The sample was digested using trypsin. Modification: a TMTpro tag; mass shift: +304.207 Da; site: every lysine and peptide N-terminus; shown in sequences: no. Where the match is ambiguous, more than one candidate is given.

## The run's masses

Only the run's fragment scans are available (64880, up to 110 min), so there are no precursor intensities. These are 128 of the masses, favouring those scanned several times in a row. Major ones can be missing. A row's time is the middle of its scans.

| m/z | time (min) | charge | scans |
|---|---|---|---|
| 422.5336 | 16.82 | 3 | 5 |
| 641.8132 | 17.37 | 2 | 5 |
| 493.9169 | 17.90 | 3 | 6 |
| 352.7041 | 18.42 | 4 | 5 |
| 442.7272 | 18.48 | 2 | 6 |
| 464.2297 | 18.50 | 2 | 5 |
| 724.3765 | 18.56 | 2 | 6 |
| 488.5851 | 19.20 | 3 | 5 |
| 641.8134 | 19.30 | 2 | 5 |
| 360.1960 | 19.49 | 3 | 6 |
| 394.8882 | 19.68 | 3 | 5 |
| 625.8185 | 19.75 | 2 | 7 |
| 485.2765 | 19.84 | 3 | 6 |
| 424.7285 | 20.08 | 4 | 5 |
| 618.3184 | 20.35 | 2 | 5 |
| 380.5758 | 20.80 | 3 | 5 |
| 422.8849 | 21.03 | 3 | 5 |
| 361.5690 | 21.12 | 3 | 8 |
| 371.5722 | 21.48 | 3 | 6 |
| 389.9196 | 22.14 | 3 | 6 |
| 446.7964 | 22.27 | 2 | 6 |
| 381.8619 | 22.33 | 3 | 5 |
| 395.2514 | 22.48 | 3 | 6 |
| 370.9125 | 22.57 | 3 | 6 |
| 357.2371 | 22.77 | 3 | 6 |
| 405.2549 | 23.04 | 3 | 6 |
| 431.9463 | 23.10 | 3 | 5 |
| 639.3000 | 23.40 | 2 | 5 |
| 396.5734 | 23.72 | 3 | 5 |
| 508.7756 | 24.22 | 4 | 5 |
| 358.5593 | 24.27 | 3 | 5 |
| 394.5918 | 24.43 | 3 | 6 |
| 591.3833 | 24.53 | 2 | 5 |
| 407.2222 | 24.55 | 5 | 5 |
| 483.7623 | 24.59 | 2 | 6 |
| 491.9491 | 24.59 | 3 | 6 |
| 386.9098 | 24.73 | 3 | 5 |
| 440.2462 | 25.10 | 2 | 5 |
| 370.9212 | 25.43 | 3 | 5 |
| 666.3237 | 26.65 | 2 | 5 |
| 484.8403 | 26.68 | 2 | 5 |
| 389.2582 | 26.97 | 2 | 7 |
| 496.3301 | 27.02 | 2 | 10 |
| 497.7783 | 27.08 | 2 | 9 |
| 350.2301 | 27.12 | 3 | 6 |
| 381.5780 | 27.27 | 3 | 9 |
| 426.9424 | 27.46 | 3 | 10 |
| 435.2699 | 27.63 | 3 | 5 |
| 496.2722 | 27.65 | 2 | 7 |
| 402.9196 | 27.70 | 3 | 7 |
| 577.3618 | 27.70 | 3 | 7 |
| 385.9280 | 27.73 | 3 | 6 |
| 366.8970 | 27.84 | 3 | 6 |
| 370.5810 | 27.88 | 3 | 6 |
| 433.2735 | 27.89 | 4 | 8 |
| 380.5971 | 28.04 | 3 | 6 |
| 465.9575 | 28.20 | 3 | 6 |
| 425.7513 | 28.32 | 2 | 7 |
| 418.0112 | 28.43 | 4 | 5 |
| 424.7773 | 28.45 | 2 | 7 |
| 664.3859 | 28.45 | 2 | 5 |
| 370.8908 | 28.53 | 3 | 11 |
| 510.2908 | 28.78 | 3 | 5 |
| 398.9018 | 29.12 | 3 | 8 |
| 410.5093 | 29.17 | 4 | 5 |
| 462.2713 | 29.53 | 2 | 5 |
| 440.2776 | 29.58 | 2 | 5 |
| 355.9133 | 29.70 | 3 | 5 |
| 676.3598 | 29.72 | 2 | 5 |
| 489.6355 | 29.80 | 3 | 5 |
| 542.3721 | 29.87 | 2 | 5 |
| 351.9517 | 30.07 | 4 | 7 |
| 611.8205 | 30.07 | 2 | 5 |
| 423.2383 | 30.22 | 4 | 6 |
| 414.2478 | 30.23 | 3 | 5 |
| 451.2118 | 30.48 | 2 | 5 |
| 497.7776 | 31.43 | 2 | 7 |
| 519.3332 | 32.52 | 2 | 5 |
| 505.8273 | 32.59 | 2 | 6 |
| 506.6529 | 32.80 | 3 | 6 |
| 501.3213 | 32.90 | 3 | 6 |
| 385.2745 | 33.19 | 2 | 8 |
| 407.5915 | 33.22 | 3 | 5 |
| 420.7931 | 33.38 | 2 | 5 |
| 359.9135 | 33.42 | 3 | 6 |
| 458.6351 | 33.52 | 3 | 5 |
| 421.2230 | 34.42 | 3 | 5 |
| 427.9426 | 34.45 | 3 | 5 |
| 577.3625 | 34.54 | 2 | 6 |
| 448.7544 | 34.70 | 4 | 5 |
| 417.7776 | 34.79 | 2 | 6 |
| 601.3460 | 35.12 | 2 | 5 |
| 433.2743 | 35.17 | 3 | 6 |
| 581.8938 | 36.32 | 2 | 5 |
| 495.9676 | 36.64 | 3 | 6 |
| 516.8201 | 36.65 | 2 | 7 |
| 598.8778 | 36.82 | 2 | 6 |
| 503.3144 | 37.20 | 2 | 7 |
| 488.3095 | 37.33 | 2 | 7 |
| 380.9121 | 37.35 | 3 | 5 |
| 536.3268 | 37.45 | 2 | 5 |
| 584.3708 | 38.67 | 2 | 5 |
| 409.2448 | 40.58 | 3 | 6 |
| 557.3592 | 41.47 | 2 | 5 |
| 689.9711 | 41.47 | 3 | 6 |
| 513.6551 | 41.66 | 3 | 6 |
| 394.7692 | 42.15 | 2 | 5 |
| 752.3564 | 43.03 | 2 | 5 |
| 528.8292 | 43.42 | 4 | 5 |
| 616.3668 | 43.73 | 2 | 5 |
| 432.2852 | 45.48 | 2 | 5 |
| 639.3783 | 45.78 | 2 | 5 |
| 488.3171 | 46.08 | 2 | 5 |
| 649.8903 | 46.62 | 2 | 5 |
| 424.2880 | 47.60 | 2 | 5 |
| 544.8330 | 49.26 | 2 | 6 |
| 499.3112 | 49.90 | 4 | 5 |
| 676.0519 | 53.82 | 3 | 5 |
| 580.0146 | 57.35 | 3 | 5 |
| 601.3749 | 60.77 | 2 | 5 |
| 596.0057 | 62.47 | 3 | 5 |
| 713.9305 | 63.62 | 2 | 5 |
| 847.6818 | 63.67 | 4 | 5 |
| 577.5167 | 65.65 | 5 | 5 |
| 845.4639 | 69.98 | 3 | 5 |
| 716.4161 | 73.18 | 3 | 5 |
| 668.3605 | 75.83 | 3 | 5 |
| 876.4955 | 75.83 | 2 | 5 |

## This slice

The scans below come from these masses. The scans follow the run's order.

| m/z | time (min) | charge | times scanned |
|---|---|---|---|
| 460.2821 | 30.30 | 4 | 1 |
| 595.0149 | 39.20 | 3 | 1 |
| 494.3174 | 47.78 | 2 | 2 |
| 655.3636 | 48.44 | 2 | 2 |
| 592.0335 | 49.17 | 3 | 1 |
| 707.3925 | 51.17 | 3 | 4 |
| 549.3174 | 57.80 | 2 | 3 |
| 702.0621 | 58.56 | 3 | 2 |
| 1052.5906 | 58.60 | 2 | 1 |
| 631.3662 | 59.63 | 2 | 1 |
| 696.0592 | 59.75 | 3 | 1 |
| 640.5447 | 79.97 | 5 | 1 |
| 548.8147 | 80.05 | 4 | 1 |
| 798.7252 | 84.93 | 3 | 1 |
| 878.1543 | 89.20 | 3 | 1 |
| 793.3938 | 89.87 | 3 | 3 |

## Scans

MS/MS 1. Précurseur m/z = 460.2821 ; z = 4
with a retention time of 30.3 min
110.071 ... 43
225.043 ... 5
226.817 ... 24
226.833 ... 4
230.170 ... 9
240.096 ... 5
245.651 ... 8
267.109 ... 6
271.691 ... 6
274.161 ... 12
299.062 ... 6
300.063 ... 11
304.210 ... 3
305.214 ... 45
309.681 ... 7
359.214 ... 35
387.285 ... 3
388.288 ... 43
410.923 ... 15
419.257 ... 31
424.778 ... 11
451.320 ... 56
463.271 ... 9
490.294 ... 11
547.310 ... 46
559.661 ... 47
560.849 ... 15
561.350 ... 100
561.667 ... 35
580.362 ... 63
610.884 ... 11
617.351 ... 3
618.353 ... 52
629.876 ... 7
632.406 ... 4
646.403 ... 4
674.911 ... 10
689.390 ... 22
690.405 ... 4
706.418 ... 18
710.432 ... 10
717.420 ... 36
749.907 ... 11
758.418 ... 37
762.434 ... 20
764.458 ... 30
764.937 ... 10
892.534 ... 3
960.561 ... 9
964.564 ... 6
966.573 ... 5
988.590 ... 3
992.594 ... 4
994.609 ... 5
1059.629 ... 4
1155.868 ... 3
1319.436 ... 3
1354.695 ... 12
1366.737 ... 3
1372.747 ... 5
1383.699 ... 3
Annotation: 451.32 = y1+, 580.36 = y2+, 717.42 = y3+, 359.21 = y3++, 610.88 = y5++, 646.40 = y6++, 674.91 = y7++, 710.43 = y8++, 419.26 = b1+, 490.29 = b2+, 547.31 = b3+, 618.35 = b4+, 689.39 = b5+, 561.35 = b6++, 629.88 = b7++, 463.27 = b8+++, 267.11 = internal-HE, 632.41 = internal-GAAK, 110.07 = H immonium, 305.21 = intact tag
Best candidate: NAGAAKHEK (0.99)

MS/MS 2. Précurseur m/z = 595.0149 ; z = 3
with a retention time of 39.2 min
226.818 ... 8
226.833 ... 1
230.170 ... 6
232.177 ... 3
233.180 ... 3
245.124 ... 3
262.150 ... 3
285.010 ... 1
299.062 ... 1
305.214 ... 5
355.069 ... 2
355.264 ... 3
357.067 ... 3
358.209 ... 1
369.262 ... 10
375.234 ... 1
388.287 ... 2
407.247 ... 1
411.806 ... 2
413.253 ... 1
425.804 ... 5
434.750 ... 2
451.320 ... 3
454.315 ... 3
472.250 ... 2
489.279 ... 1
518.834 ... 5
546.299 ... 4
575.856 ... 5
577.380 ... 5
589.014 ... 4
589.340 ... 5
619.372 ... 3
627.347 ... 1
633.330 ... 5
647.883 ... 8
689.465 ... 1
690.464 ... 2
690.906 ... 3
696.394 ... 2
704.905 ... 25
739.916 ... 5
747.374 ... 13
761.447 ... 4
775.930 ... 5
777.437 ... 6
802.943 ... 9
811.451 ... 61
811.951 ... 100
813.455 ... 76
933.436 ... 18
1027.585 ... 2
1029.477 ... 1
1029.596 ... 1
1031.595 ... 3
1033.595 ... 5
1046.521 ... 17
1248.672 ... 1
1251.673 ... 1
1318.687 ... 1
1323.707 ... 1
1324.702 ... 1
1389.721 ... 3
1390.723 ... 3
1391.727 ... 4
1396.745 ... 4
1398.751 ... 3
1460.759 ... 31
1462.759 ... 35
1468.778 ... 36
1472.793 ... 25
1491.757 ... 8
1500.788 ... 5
Annotation: 262.15 = y2+, 375.23 = y3+, 489.28 = y4+, 546.30 = y5+, 633.33 = y6+, 747.37 = y7+, 933.44 = y9+, 1046.52 = y10+, 369.26 = b1++, 425.80 = b2++, 454.32 = b3++, 518.83 = b4++, 575.86 = b5++, 619.37 = b6++, 647.88 = b7++, 704.91 = b8++, 761.45 = b9++, 245.12 = y2-NH3+, 358.21 = y3-NH3+, 472.25 = y4-NH3+, 696.39 = b8-NH3++, 589.01 = parent-H2O+++, 589.34 = parent-NH3+++, 305.21 = intact tag
Best candidate: KIGENSGNISR (0.99)

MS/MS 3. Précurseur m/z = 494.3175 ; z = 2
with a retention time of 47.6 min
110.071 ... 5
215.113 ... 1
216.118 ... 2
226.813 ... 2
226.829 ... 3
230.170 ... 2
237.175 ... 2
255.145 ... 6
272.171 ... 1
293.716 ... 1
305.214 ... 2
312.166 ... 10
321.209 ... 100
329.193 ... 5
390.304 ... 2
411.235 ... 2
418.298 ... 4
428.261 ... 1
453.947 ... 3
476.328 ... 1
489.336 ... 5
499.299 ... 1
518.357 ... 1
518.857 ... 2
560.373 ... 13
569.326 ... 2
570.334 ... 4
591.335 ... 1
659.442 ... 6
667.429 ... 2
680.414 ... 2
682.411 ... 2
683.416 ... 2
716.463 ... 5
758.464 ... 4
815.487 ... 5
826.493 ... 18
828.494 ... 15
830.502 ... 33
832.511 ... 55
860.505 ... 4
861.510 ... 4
Annotation: 272.17 = y2+, 329.19 = y3+, 428.26 = y4+, 499.30 = y5+, 570.33 = y6+, 418.30 = b1+, 489.34 = b2+, 560.37 = b3+, 659.44 = b4+, 716.46 = b5+, 255.15 = y2-NH3+, 312.17 = y3-NH3+, 411.24 = y4-NH3+, 390.30 = a1+, 305.21 = intact tag
Best candidate: LAAVGPR (0.99)

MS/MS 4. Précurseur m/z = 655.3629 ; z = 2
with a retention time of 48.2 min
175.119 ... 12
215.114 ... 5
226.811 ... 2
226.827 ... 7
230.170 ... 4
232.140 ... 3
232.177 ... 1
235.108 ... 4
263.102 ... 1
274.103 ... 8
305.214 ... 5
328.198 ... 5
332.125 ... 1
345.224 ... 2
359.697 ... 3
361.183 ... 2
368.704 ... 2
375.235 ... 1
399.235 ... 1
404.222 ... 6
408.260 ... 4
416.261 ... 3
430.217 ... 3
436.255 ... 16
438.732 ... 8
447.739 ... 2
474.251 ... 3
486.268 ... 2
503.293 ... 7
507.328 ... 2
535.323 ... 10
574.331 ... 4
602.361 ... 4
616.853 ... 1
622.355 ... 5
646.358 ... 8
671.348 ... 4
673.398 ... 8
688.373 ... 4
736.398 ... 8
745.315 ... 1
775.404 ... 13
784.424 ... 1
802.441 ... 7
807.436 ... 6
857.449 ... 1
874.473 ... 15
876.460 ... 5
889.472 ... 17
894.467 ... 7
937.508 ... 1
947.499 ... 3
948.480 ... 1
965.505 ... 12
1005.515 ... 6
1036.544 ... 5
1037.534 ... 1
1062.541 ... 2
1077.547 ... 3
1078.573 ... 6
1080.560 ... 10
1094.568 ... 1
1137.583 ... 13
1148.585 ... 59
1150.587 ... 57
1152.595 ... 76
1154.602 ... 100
Annotation: 175.12 = y1+, 232.14 = y2+, 345.22 = y3+, 416.26 = y4+, 503.29 = y5+, 574.33 = y6+, 688.37 = y7+, 775.40 = y8+, 874.47 = y9+, 436.26 = b1+, 535.32 = b2+, 622.36 = b3+, 736.40 = b4+, 807.44 = b5+, 894.47 = b6+, 965.51 = b7+, 215.11 = y2-NH3+, 328.20 = y3-NH3+, 399.24 = y4-NH3+, 486.27 = y5-NH3+, 671.35 = y7-NH3+, 857.45 = y9-NH3+, 876.46 = b6-H2O+, 947.50 = b7-H2O+, 948.48 = b7-NH3+, 408.26 = a1+, 507.33 = a2+, 937.51 = a7+, 646.36 = parent-H2O++, 305.21 = intact tag
Best candidate: MVSNASALGR (0.99)

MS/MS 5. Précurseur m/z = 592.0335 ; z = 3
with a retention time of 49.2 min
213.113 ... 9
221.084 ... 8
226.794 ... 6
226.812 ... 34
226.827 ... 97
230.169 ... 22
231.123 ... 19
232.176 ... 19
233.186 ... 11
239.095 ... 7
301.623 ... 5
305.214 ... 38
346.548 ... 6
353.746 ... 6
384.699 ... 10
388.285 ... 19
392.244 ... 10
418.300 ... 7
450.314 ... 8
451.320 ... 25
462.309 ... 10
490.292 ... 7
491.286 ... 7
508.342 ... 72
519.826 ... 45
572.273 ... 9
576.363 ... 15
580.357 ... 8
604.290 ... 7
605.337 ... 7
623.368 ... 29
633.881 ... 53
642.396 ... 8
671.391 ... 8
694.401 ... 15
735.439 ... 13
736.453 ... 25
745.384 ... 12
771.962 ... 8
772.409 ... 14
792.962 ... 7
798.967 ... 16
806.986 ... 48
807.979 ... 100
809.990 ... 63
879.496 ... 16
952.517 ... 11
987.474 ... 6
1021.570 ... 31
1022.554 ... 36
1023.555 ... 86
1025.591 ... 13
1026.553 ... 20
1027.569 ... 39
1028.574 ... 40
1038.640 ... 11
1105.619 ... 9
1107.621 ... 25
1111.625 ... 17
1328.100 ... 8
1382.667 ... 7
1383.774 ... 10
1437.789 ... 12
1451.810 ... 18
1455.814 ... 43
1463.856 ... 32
Annotation: 451.32 = y1+, 508.34 = y2+, 623.37 = y3+, 736.45 = y4+, 642.40 = y6++, 392.24 = b1+, 462.31 = b3++, 1038.64 = b4+, 519.83 = b4++, 576.36 = b5++, 633.88 = b6++, 305.21 = intact tag
Best candidate: SVKDLDGK (0.99)

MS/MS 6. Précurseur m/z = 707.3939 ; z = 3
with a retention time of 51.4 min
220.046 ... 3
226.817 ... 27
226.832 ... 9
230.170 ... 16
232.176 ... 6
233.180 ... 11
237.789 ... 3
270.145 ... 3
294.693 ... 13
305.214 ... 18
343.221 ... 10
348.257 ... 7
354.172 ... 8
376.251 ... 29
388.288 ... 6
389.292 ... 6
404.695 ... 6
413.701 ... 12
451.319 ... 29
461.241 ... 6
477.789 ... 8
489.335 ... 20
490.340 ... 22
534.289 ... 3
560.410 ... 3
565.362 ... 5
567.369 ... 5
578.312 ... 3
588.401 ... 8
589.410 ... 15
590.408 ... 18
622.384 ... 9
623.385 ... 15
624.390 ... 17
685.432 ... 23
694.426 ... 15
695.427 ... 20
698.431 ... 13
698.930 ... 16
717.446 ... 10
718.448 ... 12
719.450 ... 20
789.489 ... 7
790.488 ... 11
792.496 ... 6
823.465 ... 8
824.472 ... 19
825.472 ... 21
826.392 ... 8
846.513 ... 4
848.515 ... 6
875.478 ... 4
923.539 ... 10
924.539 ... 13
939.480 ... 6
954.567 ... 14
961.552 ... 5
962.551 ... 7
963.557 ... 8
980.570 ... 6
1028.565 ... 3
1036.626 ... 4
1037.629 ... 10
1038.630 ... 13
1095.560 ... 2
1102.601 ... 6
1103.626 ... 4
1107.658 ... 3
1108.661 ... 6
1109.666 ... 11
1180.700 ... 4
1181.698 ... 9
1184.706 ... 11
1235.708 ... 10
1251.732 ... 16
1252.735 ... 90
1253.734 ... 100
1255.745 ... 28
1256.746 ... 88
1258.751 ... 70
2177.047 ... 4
Annotation: 451.32 = y1+, 294.69 = y2++, 685.43 = y3+, 343.22 = y3++, 954.57 = y6+, 477.79 = y6++, 1181.70 = y9+, 578.31 = b3+, 826.39 = b5+, 939.48 = b6+, 1095.56 = b8+, 875.48 = b6-CH4SO+, 1102.60 = b9-CH4SO+, 305.21 = intact tag
Best candidate: DGTM(ox)TLVGAPATPHK (0.90)

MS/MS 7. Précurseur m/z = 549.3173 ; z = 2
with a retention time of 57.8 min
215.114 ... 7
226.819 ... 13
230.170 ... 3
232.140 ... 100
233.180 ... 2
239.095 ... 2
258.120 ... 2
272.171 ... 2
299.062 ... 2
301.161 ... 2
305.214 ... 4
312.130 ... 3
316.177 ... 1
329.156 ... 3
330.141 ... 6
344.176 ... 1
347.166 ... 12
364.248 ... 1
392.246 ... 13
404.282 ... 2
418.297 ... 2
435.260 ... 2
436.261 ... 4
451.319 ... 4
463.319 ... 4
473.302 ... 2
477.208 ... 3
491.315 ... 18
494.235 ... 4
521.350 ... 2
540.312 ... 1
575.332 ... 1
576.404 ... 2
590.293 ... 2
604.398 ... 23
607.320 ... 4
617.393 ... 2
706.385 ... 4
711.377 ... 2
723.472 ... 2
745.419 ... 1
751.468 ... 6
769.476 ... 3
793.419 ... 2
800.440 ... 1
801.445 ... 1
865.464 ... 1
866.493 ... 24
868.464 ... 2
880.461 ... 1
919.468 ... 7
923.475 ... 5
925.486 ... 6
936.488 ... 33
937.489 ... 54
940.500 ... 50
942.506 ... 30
Annotation: 232.14 = y2+, 347.17 = y3+, 494.24 = y4+, 607.32 = y5+, 706.39 = y6+, 392.25 = b1+, 491.32 = b2+, 604.40 = b3+, 751.47 = b4+, 866.49 = b5+, 215.11 = y2-NH3+, 329.16 = y3-H2O+, 330.14 = y3-NH3+, 477.21 = y4-NH3+, 590.29 = y5-NH3+, 473.30 = b2-H2O+, 364.25 = a1+, 463.32 = a2+, 576.40 = a3+, 723.47 = a4+, 540.31 = parent-H2O++, 305.21 = intact tag
Best candidate: SVLFDGR (0.99)

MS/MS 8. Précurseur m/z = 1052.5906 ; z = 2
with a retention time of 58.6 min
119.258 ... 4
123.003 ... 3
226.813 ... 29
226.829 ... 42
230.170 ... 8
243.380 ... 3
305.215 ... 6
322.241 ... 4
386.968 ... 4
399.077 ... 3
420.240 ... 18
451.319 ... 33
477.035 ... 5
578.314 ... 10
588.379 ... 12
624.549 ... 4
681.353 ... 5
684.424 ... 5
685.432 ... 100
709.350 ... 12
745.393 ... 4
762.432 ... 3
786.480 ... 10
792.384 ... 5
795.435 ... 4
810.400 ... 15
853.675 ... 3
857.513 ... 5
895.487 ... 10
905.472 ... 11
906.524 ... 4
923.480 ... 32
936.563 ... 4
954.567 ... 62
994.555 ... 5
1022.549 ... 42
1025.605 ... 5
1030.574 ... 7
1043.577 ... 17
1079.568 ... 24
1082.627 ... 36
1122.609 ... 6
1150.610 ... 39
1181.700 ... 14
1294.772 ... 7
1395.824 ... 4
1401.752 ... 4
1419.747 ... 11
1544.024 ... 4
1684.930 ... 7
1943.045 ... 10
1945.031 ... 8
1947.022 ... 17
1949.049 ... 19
Compared with scan 6, this peptide measures about 15.99 Da lighter. Shared peaks include scan 6's b3+, y1+, y3+, y6+ and y9+. Shifted by that mass: scan 6's b5+ to 810.40, b6+ to 923.48, b8+ to 1079.57.
Annotation: 451.32 = y1+, 588.38 = y2+, 685.43 = y3+, 786.48 = y4+, 857.51 = y5+, 954.57 = y6+, 1025.61 = y7+, 1082.63 = y8+, 1181.70 = y9+, 1294.77 = y10+, 1395.82 = y11+, 1684.93 = y14+, 420.24 = b1+, 578.31 = b3+, 709.35 = b4+, 810.40 = b5+, 923.48 = b6+, 1022.55 = b7+, 1079.57 = b8+, 1150.61 = b9+, 1419.75 = b12+, 936.56 = y6-H2O+, 792.38 = b5-H2O+, 905.47 = b6-H2O+, 681.35 = a4+, 895.49 = a6+, 994.56 = a7+, 1122.61 = a9+, 1043.58 = parent-H2O++, 305.22 = intact tag
Best candidate: DGTMTLVGAPATPHK (0.99)

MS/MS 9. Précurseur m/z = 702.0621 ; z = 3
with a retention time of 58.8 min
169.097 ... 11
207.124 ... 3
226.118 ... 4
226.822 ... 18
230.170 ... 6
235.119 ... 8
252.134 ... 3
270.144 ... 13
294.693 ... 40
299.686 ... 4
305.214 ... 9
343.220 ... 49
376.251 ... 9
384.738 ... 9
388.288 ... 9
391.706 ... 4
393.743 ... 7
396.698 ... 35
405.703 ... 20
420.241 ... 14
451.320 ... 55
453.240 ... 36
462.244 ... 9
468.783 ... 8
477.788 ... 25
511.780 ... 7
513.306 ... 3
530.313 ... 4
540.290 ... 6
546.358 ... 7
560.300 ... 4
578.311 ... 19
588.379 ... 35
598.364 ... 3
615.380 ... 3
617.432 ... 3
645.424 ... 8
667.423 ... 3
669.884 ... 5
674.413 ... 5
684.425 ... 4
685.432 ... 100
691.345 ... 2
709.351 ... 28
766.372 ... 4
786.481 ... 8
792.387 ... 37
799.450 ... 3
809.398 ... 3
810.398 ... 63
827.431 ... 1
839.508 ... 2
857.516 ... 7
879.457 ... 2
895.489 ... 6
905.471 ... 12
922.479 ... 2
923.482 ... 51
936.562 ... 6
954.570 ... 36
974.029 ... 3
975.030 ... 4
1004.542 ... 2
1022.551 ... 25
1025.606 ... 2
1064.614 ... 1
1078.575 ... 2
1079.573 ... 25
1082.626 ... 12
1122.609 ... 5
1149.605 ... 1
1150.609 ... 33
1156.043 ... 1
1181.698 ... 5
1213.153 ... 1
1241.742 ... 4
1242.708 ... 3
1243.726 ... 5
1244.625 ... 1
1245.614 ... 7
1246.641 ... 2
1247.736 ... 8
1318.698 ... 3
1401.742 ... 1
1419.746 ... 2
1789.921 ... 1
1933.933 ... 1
The same neutral mass as scan 8, in a different charge state and at about the same time. The peaks in common include that scan's y2+, y3+, y4+, y5+, y6+, y7+, y8+ and y9+.
Annotation: 451.32 = y1+, 588.38 = y2+, 294.69 = y2++, 685.43 = y3+, 343.22 = y3++, 786.48 = y4+, 393.74 = y4++, 857.52 = y5+, 954.57 = y6+, 477.79 = y6++, 1025.61 = y7+, 513.31 = y7++, 1082.63 = y8+, 1181.70 = y9+, 420.24 = b1+, 578.31 = b3+, 709.35 = b4+, 810.40 = b5+, 923.48 = b6+, 1022.55 = b7+, 1079.57 = b8+, 1150.61 = b9+, 1318.70 = b11+, 1419.75 = b12+, 827.43 = b14++, 667.42 = y3-H2O+, 384.74 = y4-H2O++, 839.51 = y5-H2O+, 936.56 = y6-H2O+, 468.78 = y6-H2O++, 1064.61 = y8-H2O+, 560.30 = b3-H2O+, 691.35 = b4-H2O+, 792.39 = b5-H2O+, 905.47 = b6-H2O+, 1004.54 = b7-H2O+, 1401.74 = b12-H2O+, 895.49 = a6+, 1122.61 = a9+, 169.10 = internal-AP, 207.12 = internal-PH-CO, 226.12 = internal-GAP, 235.12 = internal-PH, 252.13 = internal-PAT-H2O, 270.14 = internal-PAT, 305.21 = intact tag
Best candidate: DGTMTLVGAPATPHK (0.99)

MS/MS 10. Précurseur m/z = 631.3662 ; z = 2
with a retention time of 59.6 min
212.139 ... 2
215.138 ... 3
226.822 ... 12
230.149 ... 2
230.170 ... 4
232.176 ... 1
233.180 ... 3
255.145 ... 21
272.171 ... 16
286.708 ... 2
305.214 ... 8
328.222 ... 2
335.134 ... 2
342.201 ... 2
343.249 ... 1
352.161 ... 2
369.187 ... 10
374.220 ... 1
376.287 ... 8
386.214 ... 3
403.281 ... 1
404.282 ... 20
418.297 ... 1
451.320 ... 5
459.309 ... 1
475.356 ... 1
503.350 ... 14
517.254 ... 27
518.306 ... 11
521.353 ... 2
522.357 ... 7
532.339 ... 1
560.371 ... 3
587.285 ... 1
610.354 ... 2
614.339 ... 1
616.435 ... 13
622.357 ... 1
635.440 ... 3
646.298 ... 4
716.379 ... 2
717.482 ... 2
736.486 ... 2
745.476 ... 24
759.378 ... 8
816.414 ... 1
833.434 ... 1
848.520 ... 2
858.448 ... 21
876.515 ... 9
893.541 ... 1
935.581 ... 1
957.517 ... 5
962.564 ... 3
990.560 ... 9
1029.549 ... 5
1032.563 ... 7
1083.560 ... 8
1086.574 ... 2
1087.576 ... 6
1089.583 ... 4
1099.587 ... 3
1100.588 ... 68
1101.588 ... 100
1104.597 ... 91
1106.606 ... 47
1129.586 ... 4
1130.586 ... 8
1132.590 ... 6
Annotation: 272.17 = y2+, 386.21 = y3+, 517.25 = y4+, 646.30 = y5+, 759.38 = y6+, 858.45 = y7+, 404.28 = b1+, 503.35 = b2+, 616.44 = b3+, 745.48 = b4+, 876.52 = b5+, 990.56 = b6+, 255.15 = y2-NH3+, 369.19 = y3-NH3+, 376.29 = a1+, 475.36 = a2+, 717.48 = a4+, 848.52 = a5+, 962.56 = a6+, 622.36 = parent-H2O++, 342.20 = internal-VIE, 305.21 = intact tag
Best candidate: VVIEMNPR (0.99)

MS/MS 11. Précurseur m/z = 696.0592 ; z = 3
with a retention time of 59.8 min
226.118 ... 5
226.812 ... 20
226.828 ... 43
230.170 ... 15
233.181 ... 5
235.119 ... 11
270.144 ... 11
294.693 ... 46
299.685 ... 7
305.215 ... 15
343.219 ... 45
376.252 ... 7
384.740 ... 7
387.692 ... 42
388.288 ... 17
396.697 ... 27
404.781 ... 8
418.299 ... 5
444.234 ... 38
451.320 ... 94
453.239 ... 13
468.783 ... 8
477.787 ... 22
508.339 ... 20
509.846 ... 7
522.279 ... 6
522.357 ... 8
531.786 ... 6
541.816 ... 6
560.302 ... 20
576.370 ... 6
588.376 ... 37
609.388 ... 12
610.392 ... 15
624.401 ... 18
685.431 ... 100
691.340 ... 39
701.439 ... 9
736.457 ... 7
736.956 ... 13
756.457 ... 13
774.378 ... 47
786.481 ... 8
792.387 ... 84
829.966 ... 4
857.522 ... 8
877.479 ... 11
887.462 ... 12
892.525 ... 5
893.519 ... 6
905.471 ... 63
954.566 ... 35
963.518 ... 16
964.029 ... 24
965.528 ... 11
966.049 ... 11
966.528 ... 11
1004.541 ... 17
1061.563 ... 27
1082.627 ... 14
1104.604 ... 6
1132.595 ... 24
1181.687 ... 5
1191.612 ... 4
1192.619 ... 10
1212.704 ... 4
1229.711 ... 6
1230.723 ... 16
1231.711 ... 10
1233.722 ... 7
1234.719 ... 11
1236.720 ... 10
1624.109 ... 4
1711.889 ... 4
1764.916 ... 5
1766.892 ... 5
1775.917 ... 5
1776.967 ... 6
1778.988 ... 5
Annotation: 451.32 = y1+, 588.38 = y2+, 294.69 = y2++, 685.43 = y3+, 343.22 = y3++, 786.48 = y4+, 857.52 = y5+, 954.57 = y6+, 477.79 = y6++, 1082.63 = y8+, 541.82 = y8++, 1181.69 = y9+, 560.30 = b3+, 691.34 = b4+, 792.39 = b5+, 905.47 = b6+, 1004.54 = b7+, 1061.56 = b8+, 1132.60 = b9+, 384.74 = y4-H2O++, 468.78 = y6-H2O++, 774.38 = b5-H2O+, 887.46 = b6-H2O+, 877.48 = a6+, 1104.60 = a9+, 226.12 = internal-GAP, 235.12 = internal-PH, 270.14 = internal-PAT, 305.22 = intact tag
Best candidate: D(-h2o)GTMTLVGAPATPHK (0.45) / DGT(-h2o)MTLVGAPATPHK (0.40)

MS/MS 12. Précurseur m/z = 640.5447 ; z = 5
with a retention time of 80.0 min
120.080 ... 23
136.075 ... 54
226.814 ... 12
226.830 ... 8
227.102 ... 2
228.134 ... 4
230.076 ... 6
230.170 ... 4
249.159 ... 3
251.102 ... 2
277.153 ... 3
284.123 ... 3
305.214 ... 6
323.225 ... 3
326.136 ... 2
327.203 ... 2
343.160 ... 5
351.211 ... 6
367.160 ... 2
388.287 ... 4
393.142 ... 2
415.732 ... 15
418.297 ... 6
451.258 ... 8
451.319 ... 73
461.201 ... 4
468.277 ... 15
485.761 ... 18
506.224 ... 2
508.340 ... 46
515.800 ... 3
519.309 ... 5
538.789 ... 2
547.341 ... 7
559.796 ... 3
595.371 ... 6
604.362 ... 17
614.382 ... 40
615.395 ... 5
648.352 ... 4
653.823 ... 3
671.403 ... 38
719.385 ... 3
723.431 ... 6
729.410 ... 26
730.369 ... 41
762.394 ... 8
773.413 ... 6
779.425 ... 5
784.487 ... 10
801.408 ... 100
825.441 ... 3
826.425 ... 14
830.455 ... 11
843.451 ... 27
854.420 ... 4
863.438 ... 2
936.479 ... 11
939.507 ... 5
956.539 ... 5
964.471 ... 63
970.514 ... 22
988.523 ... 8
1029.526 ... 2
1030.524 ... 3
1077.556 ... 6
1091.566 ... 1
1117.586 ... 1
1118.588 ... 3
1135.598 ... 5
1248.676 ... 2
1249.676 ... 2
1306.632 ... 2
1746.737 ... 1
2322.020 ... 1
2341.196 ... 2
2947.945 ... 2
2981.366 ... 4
Annotation: no assignments
Best candidate: none found
Part of the spectrum fits: LEGPEASFLYGK, 3+, precursor 640.36. Ions: 451.32 = y1+, 508.34 = y2+, 547.34 = b2+, 604.36 = b3+, 671.40 = y3+, 784.49 = y4+, 830.46 = b5+, 988.52 = b7+, 1135.60 = b8+, 1248.68 = b9+

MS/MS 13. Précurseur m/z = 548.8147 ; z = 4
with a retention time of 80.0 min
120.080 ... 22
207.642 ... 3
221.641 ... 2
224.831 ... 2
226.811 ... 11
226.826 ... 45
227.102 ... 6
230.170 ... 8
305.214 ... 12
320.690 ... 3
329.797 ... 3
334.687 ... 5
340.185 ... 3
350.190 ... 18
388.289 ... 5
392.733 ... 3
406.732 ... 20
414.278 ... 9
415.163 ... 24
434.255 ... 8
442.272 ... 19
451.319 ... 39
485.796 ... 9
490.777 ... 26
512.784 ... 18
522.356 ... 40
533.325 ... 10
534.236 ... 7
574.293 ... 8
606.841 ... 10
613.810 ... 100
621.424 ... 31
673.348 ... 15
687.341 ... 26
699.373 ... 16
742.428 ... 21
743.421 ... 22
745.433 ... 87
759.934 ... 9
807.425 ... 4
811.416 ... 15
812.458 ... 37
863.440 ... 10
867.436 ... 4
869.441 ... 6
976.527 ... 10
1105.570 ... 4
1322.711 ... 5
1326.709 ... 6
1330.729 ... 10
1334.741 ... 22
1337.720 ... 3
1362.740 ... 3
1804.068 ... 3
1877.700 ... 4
Annotation: 451.32 = y1+, 522.36 = y2+, 621.42 = y3+, 699.37 = b3+, 350.19 = b3++, 812.46 = b4+, 406.73 = b4++, 490.78 = b6++, 613.81 = b8++, 687.34 = b9++, 340.19 = internal-ELP, 415.16 = internal-PAMD, 120.08 = F immonium, 305.21 = intact tag
Best candidate: QHELPAMDFVVVAK (0.85) / HQELPAMDFVVVAK (0.10)

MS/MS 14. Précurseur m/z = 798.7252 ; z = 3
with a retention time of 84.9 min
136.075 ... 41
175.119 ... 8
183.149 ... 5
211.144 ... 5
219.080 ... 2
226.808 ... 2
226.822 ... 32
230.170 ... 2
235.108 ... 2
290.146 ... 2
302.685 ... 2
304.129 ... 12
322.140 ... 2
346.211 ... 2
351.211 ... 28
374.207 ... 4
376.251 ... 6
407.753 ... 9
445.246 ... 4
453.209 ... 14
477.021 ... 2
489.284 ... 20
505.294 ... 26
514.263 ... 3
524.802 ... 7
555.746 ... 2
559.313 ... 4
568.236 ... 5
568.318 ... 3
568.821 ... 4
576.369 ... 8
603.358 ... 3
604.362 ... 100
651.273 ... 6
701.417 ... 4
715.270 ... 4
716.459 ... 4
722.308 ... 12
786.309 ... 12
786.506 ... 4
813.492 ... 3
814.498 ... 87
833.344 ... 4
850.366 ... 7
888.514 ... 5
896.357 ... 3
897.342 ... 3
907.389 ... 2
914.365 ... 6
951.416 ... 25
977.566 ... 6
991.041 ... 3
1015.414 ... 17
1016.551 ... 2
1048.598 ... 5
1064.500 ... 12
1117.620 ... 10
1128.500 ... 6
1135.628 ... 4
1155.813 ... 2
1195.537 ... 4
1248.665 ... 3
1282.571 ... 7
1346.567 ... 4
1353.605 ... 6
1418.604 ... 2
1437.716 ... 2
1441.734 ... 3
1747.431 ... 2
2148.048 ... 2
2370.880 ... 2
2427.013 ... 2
Annotation: 175.12 = y1+, 290.15 = y2+, 453.21 = y3+, 568.24 = y4+, 715.27 = y5+, 786.31 = y6+, 914.37 = y7+, 1015.41 = y8+, 1128.50 = y9+, 1346.57 = y11+, 376.25 = b1+, 505.29 = b2+, 604.36 = b3+, 701.42 = b4+, 814.50 = b5+, 977.57 = b6+, 1048.60 = b7+, 1135.63 = b8+, 651.27 = y5-CH4SO+, 722.31 = y6-CH4SO+, 850.37 = y7-CH4SO+, 896.36 = y7-H2O+, 897.34 = y7-NH3+, 951.42 = y8-CH4SO+, 1064.50 = y9-CH4SO+, 555.75 = y9-H2O++, 1195.54 = y10-CH4SO+, 1282.57 = y11-CH4SO+, 1353.61 = y12-CH4SO+, 1117.62 = b8-H2O+, 1248.67 = b9-H2O+, 576.37 = a3+, 786.51 = a5+, 183.15 = internal-PL-CO, 211.14 = internal-PL, 219.08 = internal-SM, 235.11 = internal-YA, 304.13 = internal-YAS-H2O, 322.14 = internal-YAS, 374.21 = internal-PLY, 445.25 = internal-PLYA, 136.08 = Y immonium
Best candidate: AEVPLYASMLTQAM(ox)DYDR (0.99)

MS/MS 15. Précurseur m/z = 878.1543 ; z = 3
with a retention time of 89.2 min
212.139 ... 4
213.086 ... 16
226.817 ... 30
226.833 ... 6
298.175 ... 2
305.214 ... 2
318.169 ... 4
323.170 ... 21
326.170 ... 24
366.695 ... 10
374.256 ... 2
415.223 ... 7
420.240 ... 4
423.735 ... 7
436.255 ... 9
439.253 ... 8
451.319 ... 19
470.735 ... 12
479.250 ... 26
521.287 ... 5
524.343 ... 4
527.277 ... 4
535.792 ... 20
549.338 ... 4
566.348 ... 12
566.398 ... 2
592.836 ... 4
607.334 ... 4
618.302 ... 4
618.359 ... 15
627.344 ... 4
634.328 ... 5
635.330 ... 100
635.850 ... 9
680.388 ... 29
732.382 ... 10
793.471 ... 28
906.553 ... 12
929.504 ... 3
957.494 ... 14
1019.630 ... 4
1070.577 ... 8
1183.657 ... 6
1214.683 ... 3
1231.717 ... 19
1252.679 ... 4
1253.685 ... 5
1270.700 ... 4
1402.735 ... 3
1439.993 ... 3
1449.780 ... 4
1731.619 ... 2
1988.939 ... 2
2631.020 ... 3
Annotation: 451.32 = y1+, 566.35 = y2+, 680.39 = y3+, 793.47 = y4+, 906.55 = y5+, 1019.63 = y6+, 1231.72 = y8+, 1449.78 = y10+, 420.24 = b1+, 521.29 = b2+, 635.33 = b3+, 732.38 = b4+, 957.49 = b6+, 1070.58 = b7+, 1183.66 = b8+, 1270.70 = b9+, 1214.68 = y8-NH3+, 618.30 = b3-NH3+, 1252.68 = b9-H2O+, 607.33 = a3+, 929.50 = a6+, 213.09 = internal-PD, 323.17 = internal-PPQ, 326.17 = internal-PDI, 436.26 = internal-PPQL, 439.25 = internal-PDII, 549.34 = internal-PPQLL, 305.21 = intact tag, 1253.69 = b9-H2O+ isotope
Best candidate: DTNPPQLLSMPDIILNDK (0.99)

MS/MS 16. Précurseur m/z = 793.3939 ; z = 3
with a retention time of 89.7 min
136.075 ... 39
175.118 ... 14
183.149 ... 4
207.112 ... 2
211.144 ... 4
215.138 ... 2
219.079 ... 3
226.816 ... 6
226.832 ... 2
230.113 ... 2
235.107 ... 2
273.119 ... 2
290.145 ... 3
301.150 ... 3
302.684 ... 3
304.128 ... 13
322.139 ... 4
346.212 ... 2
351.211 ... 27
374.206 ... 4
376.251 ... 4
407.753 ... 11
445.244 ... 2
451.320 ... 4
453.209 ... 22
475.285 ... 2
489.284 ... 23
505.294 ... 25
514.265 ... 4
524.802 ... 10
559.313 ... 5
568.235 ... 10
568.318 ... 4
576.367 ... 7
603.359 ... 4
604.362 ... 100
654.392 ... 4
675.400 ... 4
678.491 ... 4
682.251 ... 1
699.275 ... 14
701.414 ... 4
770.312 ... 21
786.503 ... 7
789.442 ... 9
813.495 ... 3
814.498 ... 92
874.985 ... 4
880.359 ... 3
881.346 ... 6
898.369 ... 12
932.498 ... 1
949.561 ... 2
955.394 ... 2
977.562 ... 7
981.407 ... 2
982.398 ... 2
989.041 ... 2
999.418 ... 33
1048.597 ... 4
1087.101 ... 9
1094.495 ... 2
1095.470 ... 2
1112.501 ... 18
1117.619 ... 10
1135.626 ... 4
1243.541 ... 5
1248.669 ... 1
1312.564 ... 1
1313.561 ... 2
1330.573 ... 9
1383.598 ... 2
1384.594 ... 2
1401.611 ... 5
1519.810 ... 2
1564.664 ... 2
Compared with scan 14, this peptide measures about 15.99 Da lighter. Recurring here: scan 14's b5+, b6+, b7+, b8+, y1+, y2+, y3+ and y4+. Moved by the same mass: scan 14's y5+ to 699.28, y6+ to 770.31, y7+ to 898.37, y8+ to 999.42, y9+ to 1112.50.
Annotation: 175.12 = y1+, 290.15 = y2+, 453.21 = y3+, 568.24 = y4+, 699.28 = y5+, 770.31 = y6+, 898.37 = y7+, 999.42 = y8+, 1112.50 = y9+, 1243.54 = y10+, 1330.57 = y11+, 1401.61 = y12+, 1564.66 = y13+, 376.25 = b1+, 505.29 = b2+, 604.36 = b3+, 701.41 = b4+, 814.50 = b5+, 977.56 = b6+, 1048.60 = b7+, 1135.63 = b8+, 273.12 = y2-NH3+, 682.25 = y5-NH3+, 880.36 = y7-H2O+, 881.35 = y7-NH3+, 981.41 = y8-H2O+, 982.40 = y8-NH3+, 1094.50 = y9-H2O+, 1095.47 = y9-NH3+, 1312.56 = y11-H2O+, 1383.60 = y12-H2O+, 1384.59 = y12-NH3+, 1117.62 = b8-H2O+, 1248.67 = b9-H2O+, 576.37 = a3+, 786.50 = a5+, 949.56 = a6+, 183.15 = internal-PL-CO, 207.11 = internal-YA-CO, 211.14 = internal-PL, 215.14 = internal-LT, 219.08 = internal-SM, 230.11 = internal-TQ, 235.11 = internal-YA, 301.15 = internal-TQA, 304.13 = internal-YAS-H2O, 322.14 = internal-YAS, 374.21 = internal-PLY, 445.24 = internal-PLYA, 136.08 = Y immonium, 1313.56 = y11-H2O+ isotope
Best candidate: AEVPLYASMLTQAMDYDR (0.99)

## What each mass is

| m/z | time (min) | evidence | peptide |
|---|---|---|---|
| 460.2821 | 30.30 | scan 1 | NAGAAKHEK |
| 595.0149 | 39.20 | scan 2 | KIGENSGNISR |
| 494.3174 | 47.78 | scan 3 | LAAVGPR |
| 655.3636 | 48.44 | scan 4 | MVSNASALGR |
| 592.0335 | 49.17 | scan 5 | SVKDLDGK |
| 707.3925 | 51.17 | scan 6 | DGTM(ox)TLVGAPATPHK |
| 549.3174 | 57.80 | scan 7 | SVLFDGR |
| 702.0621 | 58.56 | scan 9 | DGTMTLVGAPATPHK |
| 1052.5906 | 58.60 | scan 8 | DGTMTLVGAPATPHK |
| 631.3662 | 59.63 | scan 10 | VVIEMNPR |
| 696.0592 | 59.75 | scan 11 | D(-h2o)GTMTLVGAPATPHK (site uncertain) |
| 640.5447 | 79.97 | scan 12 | no label |
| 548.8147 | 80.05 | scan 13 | QHELPAMDFVVVAK |
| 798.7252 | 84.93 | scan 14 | AEVPLYASMLTQAM(ox)DYDR |
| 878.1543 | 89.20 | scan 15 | DTNPPQLLSMPDIILNDK |
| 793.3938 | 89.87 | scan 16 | AEVPLYASMLTQAMDYDR |